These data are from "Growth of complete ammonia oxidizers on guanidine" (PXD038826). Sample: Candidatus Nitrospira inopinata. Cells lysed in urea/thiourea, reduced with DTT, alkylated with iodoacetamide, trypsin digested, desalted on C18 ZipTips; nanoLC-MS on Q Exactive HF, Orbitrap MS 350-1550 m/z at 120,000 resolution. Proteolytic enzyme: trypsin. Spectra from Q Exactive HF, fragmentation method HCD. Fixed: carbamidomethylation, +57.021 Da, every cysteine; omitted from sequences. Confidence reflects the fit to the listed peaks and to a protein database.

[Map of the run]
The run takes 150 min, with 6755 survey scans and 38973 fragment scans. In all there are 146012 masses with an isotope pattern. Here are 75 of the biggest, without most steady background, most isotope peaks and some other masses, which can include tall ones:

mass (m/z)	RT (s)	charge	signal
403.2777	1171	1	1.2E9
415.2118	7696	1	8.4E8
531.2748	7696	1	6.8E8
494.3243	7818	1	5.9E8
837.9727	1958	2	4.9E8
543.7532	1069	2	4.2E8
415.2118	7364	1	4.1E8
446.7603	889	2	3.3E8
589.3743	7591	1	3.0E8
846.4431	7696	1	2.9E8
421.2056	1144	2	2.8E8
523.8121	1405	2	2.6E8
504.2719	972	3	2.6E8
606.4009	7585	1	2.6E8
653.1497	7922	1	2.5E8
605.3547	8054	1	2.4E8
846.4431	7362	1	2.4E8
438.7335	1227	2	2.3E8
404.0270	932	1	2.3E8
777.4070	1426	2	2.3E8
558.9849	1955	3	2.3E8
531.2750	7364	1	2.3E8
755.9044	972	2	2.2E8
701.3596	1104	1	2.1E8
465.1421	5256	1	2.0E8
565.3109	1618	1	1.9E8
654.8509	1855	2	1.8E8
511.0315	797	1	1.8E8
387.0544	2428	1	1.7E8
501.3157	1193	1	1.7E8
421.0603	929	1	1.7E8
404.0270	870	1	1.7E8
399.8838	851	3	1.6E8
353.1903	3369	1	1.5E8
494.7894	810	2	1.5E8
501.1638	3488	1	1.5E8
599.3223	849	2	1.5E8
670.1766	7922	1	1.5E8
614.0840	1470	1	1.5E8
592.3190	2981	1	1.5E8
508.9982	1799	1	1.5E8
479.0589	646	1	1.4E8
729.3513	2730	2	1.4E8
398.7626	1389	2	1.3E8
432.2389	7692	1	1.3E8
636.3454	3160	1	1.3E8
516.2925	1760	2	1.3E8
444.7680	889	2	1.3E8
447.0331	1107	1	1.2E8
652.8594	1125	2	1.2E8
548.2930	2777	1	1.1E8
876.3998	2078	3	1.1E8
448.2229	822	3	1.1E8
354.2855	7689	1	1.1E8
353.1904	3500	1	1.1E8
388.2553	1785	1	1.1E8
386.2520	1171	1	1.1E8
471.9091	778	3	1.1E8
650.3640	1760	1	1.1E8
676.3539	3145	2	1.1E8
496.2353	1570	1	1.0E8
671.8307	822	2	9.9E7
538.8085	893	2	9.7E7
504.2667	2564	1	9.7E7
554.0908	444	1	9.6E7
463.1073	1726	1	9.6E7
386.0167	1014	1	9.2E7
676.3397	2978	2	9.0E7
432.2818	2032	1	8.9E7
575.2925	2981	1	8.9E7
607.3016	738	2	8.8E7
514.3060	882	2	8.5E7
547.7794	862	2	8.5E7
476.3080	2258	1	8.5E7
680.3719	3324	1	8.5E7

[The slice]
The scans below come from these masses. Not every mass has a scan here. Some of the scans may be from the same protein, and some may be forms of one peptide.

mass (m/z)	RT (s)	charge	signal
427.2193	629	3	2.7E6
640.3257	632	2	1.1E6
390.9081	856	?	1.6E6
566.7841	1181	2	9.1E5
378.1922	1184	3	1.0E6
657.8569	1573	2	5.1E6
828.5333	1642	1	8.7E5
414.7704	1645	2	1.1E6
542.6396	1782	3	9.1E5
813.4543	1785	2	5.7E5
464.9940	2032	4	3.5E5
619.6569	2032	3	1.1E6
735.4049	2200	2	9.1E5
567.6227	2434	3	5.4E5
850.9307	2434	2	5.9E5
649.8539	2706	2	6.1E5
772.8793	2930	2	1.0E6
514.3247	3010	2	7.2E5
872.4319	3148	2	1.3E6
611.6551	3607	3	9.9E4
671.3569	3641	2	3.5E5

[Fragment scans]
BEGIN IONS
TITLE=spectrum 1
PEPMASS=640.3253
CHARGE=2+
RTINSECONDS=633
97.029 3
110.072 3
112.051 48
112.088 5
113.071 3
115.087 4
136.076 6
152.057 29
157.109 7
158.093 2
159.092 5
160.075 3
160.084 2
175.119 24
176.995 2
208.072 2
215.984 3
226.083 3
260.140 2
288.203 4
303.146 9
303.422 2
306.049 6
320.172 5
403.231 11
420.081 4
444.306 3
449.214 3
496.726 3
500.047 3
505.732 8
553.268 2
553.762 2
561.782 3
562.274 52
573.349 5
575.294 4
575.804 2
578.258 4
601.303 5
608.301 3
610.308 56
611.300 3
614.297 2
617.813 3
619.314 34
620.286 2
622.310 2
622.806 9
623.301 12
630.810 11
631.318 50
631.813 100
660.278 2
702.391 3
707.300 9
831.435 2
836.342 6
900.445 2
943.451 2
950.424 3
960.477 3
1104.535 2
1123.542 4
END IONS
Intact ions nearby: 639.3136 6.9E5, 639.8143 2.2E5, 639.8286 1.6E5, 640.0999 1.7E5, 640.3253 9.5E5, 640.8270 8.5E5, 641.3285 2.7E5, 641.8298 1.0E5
Explained peaks:
mz,ion
631.813,precursor-NH3++
631.318,precursor-H2O++
175.119,y1+
303.146,b2-NH3+
707.300,b5+
157.109,y1-H2O+
136.076,imm Y
836.342,b6+
573.349,y4+
112.088,imm R-NH3
320.172,b2+
288.203,y2+
578.258,b4+
449.214,b3+
444.306,y3+
496.726,b7++
702.391,y5+
960.477,y7+
158.093,y1-NH3+
943.451,y7-NH3+
553.268,b8++
831.435,y6+
Interpretation: YREEEERLR (confident, 99%)

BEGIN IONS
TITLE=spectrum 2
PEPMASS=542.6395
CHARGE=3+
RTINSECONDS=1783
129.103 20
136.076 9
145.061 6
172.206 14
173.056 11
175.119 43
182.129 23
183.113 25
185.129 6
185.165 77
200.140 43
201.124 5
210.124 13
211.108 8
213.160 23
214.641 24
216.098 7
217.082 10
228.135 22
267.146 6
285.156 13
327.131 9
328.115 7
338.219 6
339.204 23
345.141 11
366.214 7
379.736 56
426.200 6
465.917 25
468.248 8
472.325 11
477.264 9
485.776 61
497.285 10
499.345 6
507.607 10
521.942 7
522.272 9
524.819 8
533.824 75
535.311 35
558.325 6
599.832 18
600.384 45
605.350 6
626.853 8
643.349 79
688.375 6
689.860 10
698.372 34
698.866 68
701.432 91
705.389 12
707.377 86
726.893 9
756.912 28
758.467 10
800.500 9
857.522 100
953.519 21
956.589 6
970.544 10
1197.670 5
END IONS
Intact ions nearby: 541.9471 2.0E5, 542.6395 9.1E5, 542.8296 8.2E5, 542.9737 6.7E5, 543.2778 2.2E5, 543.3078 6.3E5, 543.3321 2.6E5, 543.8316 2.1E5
Explained peaks:
mz,ion
707.377,y12++
643.349,y11++
185.165,a2+
698.866,y12-NH3++
485.776,y8++
379.736,y6++
175.119,y1+
535.311,y9++
698.372,y12-H2O++
756.912,y13++
183.113,int LS-H2O
213.160,b2+
953.519,y8-NH3+
599.832,y10++
345.141,int QSE
970.544,y8+
758.467,y6+
217.082,int SE
327.131,int PDN
477.264,y8-NH3++
216.098,int QS
426.200,int VPDN
201.124,int LS
Interpretation: IVQSEVPDNLLSRR (confident, 99%)
Likely interfering peptide: QVGVTGAALLR [z=2] - b2+ 228.135, b3+ 285.156, y4+ 472.325, y6+ 600.384, y7+ 701.432, y8+ 800.500, y9+ 857.522, y10+ 956.589

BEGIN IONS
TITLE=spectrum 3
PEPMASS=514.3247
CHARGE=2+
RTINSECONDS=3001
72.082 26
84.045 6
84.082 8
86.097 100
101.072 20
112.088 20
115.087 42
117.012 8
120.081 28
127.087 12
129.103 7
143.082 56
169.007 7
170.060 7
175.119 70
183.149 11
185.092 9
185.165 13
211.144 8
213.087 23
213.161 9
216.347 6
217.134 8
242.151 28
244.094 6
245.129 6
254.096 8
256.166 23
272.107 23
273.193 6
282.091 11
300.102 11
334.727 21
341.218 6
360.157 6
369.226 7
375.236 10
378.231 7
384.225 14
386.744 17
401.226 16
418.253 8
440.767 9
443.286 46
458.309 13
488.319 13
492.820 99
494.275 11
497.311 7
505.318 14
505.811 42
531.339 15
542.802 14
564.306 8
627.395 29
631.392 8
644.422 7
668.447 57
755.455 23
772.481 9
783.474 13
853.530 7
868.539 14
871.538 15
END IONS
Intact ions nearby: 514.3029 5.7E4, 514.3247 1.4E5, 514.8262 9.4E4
Explained peaks:
mz,ion
86.097,imm L/I
175.119,y1+
143.082,b1+
443.286,y7++
505.811,precursor-NH3++
115.087,a1+
627.395,y5-NH3+
242.151,int LQ
72.082,imm V
755.455,y6-NH3+
256.166,b2+
112.088,imm R-NH3
101.072,imm Q
386.744,y6++
401.226,y3-NH3+
531.339,y4+
384.225,b3+
505.318,precursor-H2O++
868.539,y7-NH3+
772.481,y6+
418.253,y3+
644.422,y5+
853.530,b7+
378.231,y6-NH3++
497.311,b4+
84.045,imm Q-NH3
Interpretation: (+43.01)-VLQILSRR (probable, 90%)

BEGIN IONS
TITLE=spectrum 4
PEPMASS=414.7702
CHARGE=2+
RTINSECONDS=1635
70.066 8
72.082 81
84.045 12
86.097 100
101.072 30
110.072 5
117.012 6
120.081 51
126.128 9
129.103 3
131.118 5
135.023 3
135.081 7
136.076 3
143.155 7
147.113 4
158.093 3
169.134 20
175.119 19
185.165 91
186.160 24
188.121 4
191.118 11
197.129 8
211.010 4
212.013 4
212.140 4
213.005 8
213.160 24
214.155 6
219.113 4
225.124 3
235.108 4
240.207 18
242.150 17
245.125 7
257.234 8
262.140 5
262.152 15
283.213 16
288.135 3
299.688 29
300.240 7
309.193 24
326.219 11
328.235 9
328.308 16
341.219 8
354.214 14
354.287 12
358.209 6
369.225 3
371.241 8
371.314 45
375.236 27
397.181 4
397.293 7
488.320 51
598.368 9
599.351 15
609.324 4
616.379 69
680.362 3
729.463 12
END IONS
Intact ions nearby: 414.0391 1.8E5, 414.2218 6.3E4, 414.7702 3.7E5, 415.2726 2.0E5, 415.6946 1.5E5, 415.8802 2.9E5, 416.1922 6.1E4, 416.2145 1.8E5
Explained peaks:
mz,ion
86.097,imm L/I
185.165,a2+
72.082,imm V
616.379,y5+
488.320,y4+
101.072,imm Q
299.688,y5-H2O++
375.236,y3+
213.160,b2+
175.119,y1+
242.150,int LQ
262.152,y2+
599.351,y5-NH3+
729.463,y6+
84.045,imm Q-NH3
598.368,y5-H2O+
341.219,b3+
245.125,y2-NH3+
214.155,int LQ-CO
358.209,y3-NH3+
158.093,y1-NH3+
Interpretation: VLQILSR (confident, 99%)

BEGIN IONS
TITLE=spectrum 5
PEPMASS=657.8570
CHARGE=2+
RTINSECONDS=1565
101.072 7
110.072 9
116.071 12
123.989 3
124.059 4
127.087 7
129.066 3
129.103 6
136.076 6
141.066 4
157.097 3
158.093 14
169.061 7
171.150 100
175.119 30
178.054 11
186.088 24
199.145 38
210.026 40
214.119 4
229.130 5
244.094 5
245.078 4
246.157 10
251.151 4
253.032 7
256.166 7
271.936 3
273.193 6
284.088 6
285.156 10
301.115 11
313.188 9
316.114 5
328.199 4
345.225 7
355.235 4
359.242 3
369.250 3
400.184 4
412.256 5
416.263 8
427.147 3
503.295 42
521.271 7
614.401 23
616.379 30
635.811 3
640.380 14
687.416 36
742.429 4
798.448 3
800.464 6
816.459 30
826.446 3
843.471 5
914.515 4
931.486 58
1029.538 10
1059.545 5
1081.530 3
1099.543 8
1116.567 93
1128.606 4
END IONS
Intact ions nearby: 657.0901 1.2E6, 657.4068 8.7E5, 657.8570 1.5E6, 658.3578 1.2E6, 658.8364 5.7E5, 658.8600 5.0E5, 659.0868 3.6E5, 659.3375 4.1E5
Explained peaks:
mz,ion
171.150,a2+
1116.567,y11+
931.486,y9+
503.295,y5+
199.145,b2+
687.416,y7+
175.119,y1+
616.379,y6+
816.459,y8+
186.088,int GQ
158.093,y1-NH3+
301.115,int GQD
285.156,int VGQ
246.157,y2+
416.263,y4+
1099.543,y11-NH3+
256.166,b3+
521.271,y10-H2O++
101.072,imm Q
345.225,y3+
129.103,int VG-CO
229.130,y2-NH3+
1059.545,y10+
316.114,int DEA
244.094,int QD
245.078,int DE
328.199,y3-NH3+
400.184,int VGQD
798.448,y8-H2O+
157.097,int VG
Interpretation: VVGQDEAISAVAR (confident, 99%)

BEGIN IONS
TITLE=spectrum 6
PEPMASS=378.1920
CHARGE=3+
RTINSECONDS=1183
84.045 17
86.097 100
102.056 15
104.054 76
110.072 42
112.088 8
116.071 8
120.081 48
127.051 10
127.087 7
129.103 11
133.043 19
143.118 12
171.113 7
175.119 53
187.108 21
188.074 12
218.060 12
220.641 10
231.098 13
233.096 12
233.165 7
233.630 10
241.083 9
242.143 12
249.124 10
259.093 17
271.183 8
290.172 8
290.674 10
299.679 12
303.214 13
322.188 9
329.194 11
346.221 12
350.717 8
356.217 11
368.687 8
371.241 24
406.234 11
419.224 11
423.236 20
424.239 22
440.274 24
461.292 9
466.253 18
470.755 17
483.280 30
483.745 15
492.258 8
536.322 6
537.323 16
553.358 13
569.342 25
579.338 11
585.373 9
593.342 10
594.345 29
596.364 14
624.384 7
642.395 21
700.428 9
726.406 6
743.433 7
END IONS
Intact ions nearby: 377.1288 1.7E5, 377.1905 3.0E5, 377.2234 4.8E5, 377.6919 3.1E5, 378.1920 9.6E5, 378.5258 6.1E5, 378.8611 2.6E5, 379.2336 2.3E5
Explained peaks:
mz,ion
86.097,imm L/I
104.054,imm M
175.119,y1+
120.081,imm F
110.072,imm H
483.280,y3+
466.253,y3-NH3+
259.093,int EE
84.045,imm E-H2O
102.056,imm E
596.364,y4+
231.098,int EE-CO
233.096,a2+
346.221,y2+
242.143,y3++
329.194,y2-NH3+
579.338,y4-NH3+
233.630,y3-NH3++
241.083,int EE-H2O
290.172,y4-NH3++
492.258,y7-H2O++
112.088,imm R-NH3
743.433,y5+
726.406,y5-NH3+
Interpretation: MEEFLHK(+43.01)R (probable, 85%); alternatively something else (unlikely, 15%)

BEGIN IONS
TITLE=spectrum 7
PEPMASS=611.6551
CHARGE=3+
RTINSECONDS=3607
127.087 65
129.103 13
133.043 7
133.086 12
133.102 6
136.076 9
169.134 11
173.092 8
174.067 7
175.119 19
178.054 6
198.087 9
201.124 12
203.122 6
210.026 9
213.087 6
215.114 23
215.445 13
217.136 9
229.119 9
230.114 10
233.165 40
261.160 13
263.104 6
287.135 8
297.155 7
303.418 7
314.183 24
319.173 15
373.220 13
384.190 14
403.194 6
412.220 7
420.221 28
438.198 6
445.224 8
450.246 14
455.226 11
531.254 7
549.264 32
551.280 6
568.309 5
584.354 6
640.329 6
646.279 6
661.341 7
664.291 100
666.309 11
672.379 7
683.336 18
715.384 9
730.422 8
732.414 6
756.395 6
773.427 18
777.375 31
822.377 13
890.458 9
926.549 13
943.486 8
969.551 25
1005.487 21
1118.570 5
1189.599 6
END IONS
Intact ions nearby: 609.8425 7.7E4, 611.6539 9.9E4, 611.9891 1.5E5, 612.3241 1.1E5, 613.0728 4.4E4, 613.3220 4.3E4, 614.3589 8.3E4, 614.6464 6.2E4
Explained peaks:
mz,ion
664.291,y6+
233.165,a2+
549.264,y5+
777.375,y7+
420.221,y4+
1005.487,y9+
175.119,y1+
683.336,int PDK(+43.01)AID
319.173,y3+
384.190,int PDK(+43.01)
261.160,b2+
201.124,int ID-CO
455.226,b4-H2O+
229.119,int ID
715.384,b6+
890.458,y8+
287.135,int DK(+43.01)
943.486,b8+
531.254,y5-H2O+
1189.599,y11+
646.279,y6-H2O+
551.280,y10-NH3++
213.087,int PD
403.194,y4-NH3+
1118.570,y10+
568.309,int PDK(+43.01)AI
Interpretation: FLPDK(+43.01)AIDLIDETGSR (probable, 85%); alternatively something else (unlikely, 15%)

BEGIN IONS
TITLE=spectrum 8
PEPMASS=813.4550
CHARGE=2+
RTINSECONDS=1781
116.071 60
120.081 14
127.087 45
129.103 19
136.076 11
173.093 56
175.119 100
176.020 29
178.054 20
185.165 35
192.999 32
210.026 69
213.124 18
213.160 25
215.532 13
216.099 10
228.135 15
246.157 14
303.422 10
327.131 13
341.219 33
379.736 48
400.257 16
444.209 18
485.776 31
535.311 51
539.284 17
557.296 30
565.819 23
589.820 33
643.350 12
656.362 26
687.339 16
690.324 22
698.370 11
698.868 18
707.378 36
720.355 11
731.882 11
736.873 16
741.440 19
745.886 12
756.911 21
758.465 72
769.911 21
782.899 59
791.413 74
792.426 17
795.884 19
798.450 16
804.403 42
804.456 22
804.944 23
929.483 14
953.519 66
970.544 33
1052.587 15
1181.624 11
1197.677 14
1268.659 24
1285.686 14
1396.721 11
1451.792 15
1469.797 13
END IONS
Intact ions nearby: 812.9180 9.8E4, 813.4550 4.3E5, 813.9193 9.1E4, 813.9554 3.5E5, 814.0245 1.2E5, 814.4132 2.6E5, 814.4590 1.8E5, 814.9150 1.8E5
Same neutral mass as scan 2, in a different charge state and at about the same time. Shared peaks include that scan's y1+, y6+, y8+, y8++, y9++, y11++, y12++ and y13++.
Explained peaks:
mz,ion
175.119,y1+
758.465,y6+
953.519,y8-NH3+
535.311,y9++
707.378,y12++
185.165,a2+
970.544,y8+
341.219,b3+
485.776,y8++
557.296,b5+
656.362,b6+
213.160,b2+
1268.659,y11-NH3+
804.944,precursor-NH3++
804.456,precursor-H2O++
756.911,y13++
741.440,y6-NH3+
444.209,int VQSE
698.868,y12-NH3++
539.284,b5-H2O+
1052.587,y9-NH3+
228.135,int VQ
1451.792,b13+
1285.686,y11+
327.131,int PDN
643.350,y11++
1396.721,y12-NH3+
1181.624,y10-NH3+
698.370,y12-H2O++
216.099,int QS
Interpretation: IVQSEVPDNLLSRR (confident, 99%)

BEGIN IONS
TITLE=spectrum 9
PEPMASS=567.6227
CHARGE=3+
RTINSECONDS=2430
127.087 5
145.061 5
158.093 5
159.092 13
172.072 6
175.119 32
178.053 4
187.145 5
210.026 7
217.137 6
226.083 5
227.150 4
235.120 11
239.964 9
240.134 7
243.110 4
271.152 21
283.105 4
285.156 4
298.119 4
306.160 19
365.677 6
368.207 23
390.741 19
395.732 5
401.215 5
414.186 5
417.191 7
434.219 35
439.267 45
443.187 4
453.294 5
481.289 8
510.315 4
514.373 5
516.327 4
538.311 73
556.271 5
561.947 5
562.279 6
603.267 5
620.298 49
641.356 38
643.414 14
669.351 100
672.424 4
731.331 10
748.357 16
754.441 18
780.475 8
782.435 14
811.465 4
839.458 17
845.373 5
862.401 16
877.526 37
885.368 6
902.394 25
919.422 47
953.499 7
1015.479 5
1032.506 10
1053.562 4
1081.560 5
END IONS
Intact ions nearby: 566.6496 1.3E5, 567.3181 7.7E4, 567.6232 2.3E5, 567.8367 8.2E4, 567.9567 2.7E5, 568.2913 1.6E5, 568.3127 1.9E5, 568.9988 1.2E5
Explained peaks:
mz,ion
669.351,b6+
538.311,b5+
620.298,y4+
919.422,y7+
641.356,a6+
434.219,y3+
175.119,y1+
902.394,y7-NH3+
368.207,b3+
271.152,b2+
306.160,y2+
754.441,a7+
839.458,b8+
748.357,y5+
862.401,y6+
782.435,b7+
159.092,imm W
731.331,y5-NH3+
1032.506,y8+
481.289,b4+
417.191,y3-NH3+
953.499,b9+
172.072,int GN
562.279,precursor-NH3+++ isotope
1015.479,y8-NH3+
453.294,a4+
158.093,y1-NH3+
845.373,y6-NH3+
1081.560,b10+
561.947,precursor-NH3+++
603.267,y4-NH3+
1053.562,a10+
243.110,int NQ
510.315,a5+
285.156,int LGN
811.465,a8+
Interpretation: RNPLGMLGNQWQMR (confident, 99%)

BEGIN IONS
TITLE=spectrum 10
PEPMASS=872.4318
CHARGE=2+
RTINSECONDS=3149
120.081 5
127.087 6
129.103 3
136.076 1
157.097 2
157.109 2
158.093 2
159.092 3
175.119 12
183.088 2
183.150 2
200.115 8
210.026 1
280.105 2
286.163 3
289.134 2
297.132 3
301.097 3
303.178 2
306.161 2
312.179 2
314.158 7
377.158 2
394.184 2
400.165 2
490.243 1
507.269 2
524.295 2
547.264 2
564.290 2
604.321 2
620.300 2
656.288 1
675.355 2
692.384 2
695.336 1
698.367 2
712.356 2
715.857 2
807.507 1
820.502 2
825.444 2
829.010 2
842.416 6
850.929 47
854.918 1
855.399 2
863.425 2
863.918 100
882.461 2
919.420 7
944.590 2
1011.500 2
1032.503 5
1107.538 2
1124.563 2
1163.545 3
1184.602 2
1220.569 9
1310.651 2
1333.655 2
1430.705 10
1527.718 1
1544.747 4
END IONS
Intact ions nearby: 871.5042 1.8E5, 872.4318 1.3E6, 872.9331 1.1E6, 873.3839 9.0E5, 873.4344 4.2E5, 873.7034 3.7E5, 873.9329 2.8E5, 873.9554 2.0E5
Relative to scan 9, this peptide measures about 43.00 Da heavier. Recurring here: that scan's y1+, y2+, y4+, y7+ and y8+. Shifted by that mass: that scan's b2+ to 314.158, b4+ to 524.295, b6+ to 712.356, b7+ to 825.444, b8+ to 882.461.
Explained peaks:
mz,ion
863.918,precursor-NH3++
175.119,y1+
1430.705,y12+
1220.569,y10+
200.115,b1+
919.420,y7+
314.158,b2+
1032.503,y8+
1544.747,y13+
159.092,imm W
297.132,b2-NH3+
286.163,a2+
1163.545,y9+
289.134,y2-NH3+
564.290,b5-NH3+
715.857,y12++
158.093,y1-NH3+
1124.563,b10+
863.425,precursor-H2O++
825.444,b7+
882.461,b8+
712.356,b6+
507.269,b4-NH3+
394.184,b3-NH3+
157.109,y1-H2O+
306.161,y2+
524.295,b4+
1333.655,y11+
1107.538,b10-NH3+
620.300,y4+
1310.651,b11+
490.243,b9-NH3++
695.336,b6-NH3+
1527.718,y13-NH3+
Interpretation: (+43.01)-RNPLGMLGNQWQMR (probable, 90%)

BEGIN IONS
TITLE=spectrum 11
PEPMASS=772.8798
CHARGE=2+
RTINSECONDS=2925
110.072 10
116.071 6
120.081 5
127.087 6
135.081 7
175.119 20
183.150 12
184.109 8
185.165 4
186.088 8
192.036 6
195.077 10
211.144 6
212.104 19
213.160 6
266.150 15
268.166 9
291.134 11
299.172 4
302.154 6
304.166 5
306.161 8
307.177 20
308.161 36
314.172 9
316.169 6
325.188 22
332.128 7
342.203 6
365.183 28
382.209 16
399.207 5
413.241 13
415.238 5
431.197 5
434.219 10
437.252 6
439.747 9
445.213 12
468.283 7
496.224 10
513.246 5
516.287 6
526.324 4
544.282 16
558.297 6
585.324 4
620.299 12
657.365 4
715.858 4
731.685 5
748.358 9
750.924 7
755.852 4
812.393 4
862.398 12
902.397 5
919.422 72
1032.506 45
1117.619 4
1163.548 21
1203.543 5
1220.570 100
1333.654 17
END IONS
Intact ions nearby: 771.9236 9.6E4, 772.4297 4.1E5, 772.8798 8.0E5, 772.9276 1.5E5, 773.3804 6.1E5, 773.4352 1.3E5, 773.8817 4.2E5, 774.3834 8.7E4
Against scan 9, this peptide measures about 156.10 Da lighter. The peaks in common include scan 9's y1+, y2+, y3+, y4+, y5+, y6+, y7+ and y8+. Moved by the same mass: scan 9's b3+ to 212.104 (b2+ here), b4+ to 325.188 (b3+ here), b5+ to 382.209 (b4+ here), b6+ to 513.246 (b5+ here).
Explained peaks:
mz,ion
1220.570,y10+
919.422,y7+
1032.506,y8+
308.161,b3-NH3+
365.183,b4-NH3+
325.188,b3+
1163.548,y9+
175.119,y1+
307.177,b3-H2O+
212.104,b2+
1333.654,y11+
382.209,b4+
183.150,int PL-CO
620.299,y4+
862.398,y6+
195.077,b2-NH3+
496.224,b5-NH3+
434.219,y3+
268.166,int PLG
748.358,y5+
306.161,y2+
184.109,a2+
302.154,int LGM
211.144,int PL
902.397,y7-NH3+
415.238,int LGML
1203.543,y10-NH3+
513.246,b5+
399.207,int PLGM
715.858,y12++
Interpretation: NPLGMLGNQWQMR (confident, 99%)

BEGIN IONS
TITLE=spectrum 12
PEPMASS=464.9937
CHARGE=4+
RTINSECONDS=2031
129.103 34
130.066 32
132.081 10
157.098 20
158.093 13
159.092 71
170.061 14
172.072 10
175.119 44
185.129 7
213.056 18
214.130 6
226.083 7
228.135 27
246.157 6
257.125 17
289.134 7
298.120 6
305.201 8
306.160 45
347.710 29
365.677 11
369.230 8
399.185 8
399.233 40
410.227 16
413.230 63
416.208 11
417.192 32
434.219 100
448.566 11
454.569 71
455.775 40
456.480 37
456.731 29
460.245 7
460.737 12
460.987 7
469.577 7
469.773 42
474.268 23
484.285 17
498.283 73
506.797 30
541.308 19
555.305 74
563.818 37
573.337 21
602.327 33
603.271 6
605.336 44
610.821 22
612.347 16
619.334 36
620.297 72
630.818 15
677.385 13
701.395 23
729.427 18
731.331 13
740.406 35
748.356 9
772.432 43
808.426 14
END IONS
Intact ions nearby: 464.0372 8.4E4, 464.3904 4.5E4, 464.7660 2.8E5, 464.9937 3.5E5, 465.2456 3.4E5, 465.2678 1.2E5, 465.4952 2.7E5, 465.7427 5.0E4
Compared with scan 9, this peptide measures about 156.10 Da heavier. Recurring here: that scan's y1+, y2+, y3+, y4+ and y5+.
Explained peaks:
mz,ion
434.219,y3+
555.305,b10++
498.283,b9++
620.297,y4+
159.092,imm W
413.230,b7++
306.160,y2+
175.119,y1+
469.773,b8++
619.334,b11++
417.192,y3-NH3+
347.710,b6++
610.821,b11-NH3++
410.227,b3-NH3+
808.426,b7-NH3+
158.093,y1-NH3+
731.331,y5-NH3+
677.385,b6-NH3+
460.737,precursor-NH3++++
416.208,y3-H2O+
172.072,int GN
748.356,y5+
289.134,y2-NH3+
460.987,precursor-NH3++++ isotope
603.271,y4-NH3+
214.130,b3++
Interpretation: RRNPLGMLGNQWQMR (confident, 99%)

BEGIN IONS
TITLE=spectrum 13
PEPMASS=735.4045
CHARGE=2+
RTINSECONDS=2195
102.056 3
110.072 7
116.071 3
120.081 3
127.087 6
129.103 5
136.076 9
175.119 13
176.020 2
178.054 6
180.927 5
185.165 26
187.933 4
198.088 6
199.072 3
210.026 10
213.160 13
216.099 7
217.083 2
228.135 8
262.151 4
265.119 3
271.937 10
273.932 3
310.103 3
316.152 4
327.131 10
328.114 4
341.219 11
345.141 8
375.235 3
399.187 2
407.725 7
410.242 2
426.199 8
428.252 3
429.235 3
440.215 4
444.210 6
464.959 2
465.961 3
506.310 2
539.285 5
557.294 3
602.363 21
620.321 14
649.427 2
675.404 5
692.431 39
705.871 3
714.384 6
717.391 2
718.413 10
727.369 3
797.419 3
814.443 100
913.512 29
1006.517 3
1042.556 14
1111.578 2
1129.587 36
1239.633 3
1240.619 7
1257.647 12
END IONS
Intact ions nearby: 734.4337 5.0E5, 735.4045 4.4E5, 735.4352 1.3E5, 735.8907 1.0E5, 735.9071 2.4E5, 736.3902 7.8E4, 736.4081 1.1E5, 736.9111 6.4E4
Against scan 8, the neutral mass is about 156.10 Da lighter. Recurring here: that scan's b2+, b3+, b5+ and y1+. Moved by the same mass, divided by the ion's charge: that scan's y6+ to 602.363 (y5+ here), y8+ to 814.443 (y7+ here), y8++ to 407.725 (y7++ here), y11+ to 1129.587 (y10+ here).
Explained peaks:
mz,ion
814.443,y7+
1129.587,y10+
913.512,y8+
185.165,a2+
602.363,y5+
1042.556,y9+
620.321,y11-H2O++
213.160,b2+
175.119,y1+
1257.647,y11+
341.219,b3+
327.131,int PDN
228.135,int VQ
426.199,int VPDN
345.141,int QSE
1240.619,y11-NH3+
216.099,int QS
407.725,y7++
198.088,int QS-H2O
444.210,int VQSE
539.285,b5-H2O+
316.152,int SEV
262.151,y2+
440.215,int PDNL
557.294,b5+
797.419,y7-NH3+
102.056,imm E
199.072,int SE-H2O
375.235,y3+
1239.633,y11-H2O+
428.252,b4+
1111.578,y10-H2O+
717.391,y6+
217.083,int SE
410.242,b4-H2O+
Interpretation: IVQSEVPDNLLSR (confident, 99%)

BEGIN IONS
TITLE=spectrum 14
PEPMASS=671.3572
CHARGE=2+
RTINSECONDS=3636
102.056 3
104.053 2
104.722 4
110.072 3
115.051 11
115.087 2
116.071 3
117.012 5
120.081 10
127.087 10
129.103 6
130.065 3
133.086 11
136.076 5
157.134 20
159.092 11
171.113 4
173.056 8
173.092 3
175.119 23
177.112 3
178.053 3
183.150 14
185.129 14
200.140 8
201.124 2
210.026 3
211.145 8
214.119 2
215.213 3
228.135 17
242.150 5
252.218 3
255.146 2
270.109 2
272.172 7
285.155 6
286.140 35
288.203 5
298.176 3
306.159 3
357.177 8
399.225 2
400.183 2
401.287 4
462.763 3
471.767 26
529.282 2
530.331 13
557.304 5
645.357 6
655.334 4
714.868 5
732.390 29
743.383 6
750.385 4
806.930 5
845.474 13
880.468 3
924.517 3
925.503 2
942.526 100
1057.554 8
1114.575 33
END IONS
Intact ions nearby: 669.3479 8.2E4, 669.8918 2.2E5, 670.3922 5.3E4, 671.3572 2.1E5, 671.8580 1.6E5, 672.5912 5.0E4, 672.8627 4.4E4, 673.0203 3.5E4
Explained peaks:
mz,ion
942.526,y8+
286.140,int IGD
1114.575,y10+
732.390,y6+
471.767,y8++
175.119,y1+
228.135,b2+
183.150,int PL-CO
530.331,y4+
845.474,y7+
115.051,b1+
173.056,int GD
1057.554,y9+
200.140,a2+
211.145,int PL
645.357,y5+
285.155,b3+
288.203,y2+
401.287,y3+
171.113,int IG
655.334,int PLSDEL
462.763,y8-H2O++
924.517,y8-H2O+
298.176,int PLS
102.056,imm E
400.183,b4+
925.503,y8-NH3+
201.124,int LS
529.282,y9++
270.109,int GDP
Interpretation: (+43.01)-AIGDPLSDELIR (probable, 85%); alternatively something else (unlikely, 15%)

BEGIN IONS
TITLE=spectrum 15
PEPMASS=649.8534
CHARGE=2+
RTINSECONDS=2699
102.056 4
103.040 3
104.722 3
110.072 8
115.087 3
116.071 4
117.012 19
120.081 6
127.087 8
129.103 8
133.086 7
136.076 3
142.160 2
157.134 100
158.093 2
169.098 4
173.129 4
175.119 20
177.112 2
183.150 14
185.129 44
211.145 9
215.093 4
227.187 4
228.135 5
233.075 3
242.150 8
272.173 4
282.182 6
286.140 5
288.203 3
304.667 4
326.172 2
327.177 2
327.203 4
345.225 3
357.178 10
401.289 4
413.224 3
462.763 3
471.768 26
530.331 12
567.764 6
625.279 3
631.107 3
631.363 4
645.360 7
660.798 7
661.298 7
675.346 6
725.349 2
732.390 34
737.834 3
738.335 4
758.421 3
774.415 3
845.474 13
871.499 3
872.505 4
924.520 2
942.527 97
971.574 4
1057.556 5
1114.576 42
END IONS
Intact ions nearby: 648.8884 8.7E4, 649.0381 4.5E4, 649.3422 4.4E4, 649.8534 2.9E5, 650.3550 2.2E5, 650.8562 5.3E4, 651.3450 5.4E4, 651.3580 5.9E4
Compared with scan 14, the neutral mass is about 43.01 Da lighter. Shared peaks include that scan's y4+, y5+, y6+, y7+, y8+, y8++, y9+ and y10+. Moved by the same mass: that scan's b2+ to 185.129, b3+ to 242.150, b4+ to 357.178.
Explained peaks:
mz,ion
157.134,a2+
942.527,y8+
185.129,b2+
1114.576,y10+
732.390,y6+
471.768,y8++
175.119,y1+
183.150,int PL-CO
845.474,y7+
530.331,y4+
357.178,b4+
211.145,int PL
242.150,b3+
645.360,y5+
286.140,int IGD
1057.556,y9+
401.289,y3+
102.056,imm E
462.763,y8-H2O++
288.203,y2+
924.520,y8-H2O+
158.093,y1-NH3+
326.172,int DPL
Interpretation: AIGDPLSDELIR (confident, 99%)

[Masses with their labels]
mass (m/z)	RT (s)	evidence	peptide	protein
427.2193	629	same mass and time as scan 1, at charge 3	YREEEERLR	clpC
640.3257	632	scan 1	YREEEERLR	clpC
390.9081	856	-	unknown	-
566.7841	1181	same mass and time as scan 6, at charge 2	MEEFLHK(+43.01)R	clpC
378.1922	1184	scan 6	MEEFLHK(+43.01)R	clpC
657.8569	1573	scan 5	VVGQDEAISAVAR	clpC
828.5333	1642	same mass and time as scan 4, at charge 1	VLQILSR	clpC
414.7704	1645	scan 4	VLQILSR	clpC
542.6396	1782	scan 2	IVQSEVPDNLLSRR	clpC
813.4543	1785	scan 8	IVQSEVPDNLLSRR	clpC
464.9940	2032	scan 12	RRNPLGMLGNQWQMR	Alpha/beta hydrolase (A0A0S4KKT2)
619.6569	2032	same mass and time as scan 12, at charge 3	RRNPLGMLGNQWQMR	Alpha/beta hydrolase (A0A0S4KKT2)
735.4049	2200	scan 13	IVQSEVPDNLLSR	clpC
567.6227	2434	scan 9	RNPLGMLGNQWQMR	Alpha/beta hydrolase (A0A0S4KKT2)
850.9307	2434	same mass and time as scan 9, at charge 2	RNPLGMLGNQWQMR	Alpha/beta hydrolase (A0A0S4KKT2)
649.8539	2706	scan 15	AIGDPLSDELIR	clpC
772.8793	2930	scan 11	NPLGMLGNQWQMR	Alpha/beta hydrolase (A0A0S4KKT2)
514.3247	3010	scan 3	(+43.01)-VLQILSRR	clpC
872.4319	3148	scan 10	(+43.01)-RNPLGMLGNQWQMR	Alpha/beta hydrolase (A0A0S4KKT2)
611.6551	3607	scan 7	FLPDK(+43.01)AIDLIDETGSR	clpC
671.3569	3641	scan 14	(+43.01)-AIGDPLSDELIR	clpC

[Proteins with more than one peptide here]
- Scans 1, 2, 3, 4, 5, 6, 7, 8, 13, 14 and 15: 9 peptides of Negative regulator of genetic competence ClpC/MecB (clpC, A0A0S4KTH2, Candidatus Nitrospira). These scans cover residues 189-196, 222-235, 383-398, 439-447, 499-519 and 768-779 of its 808 residues.
- Scans 9, 10, 11 and 12: 3 peptides of Alpha/beta hydrolase (NITINOP_0059, A0A0S4KKT2, Candidatus Nitrospira). These scans cover residues 363-377 of its 379 residues.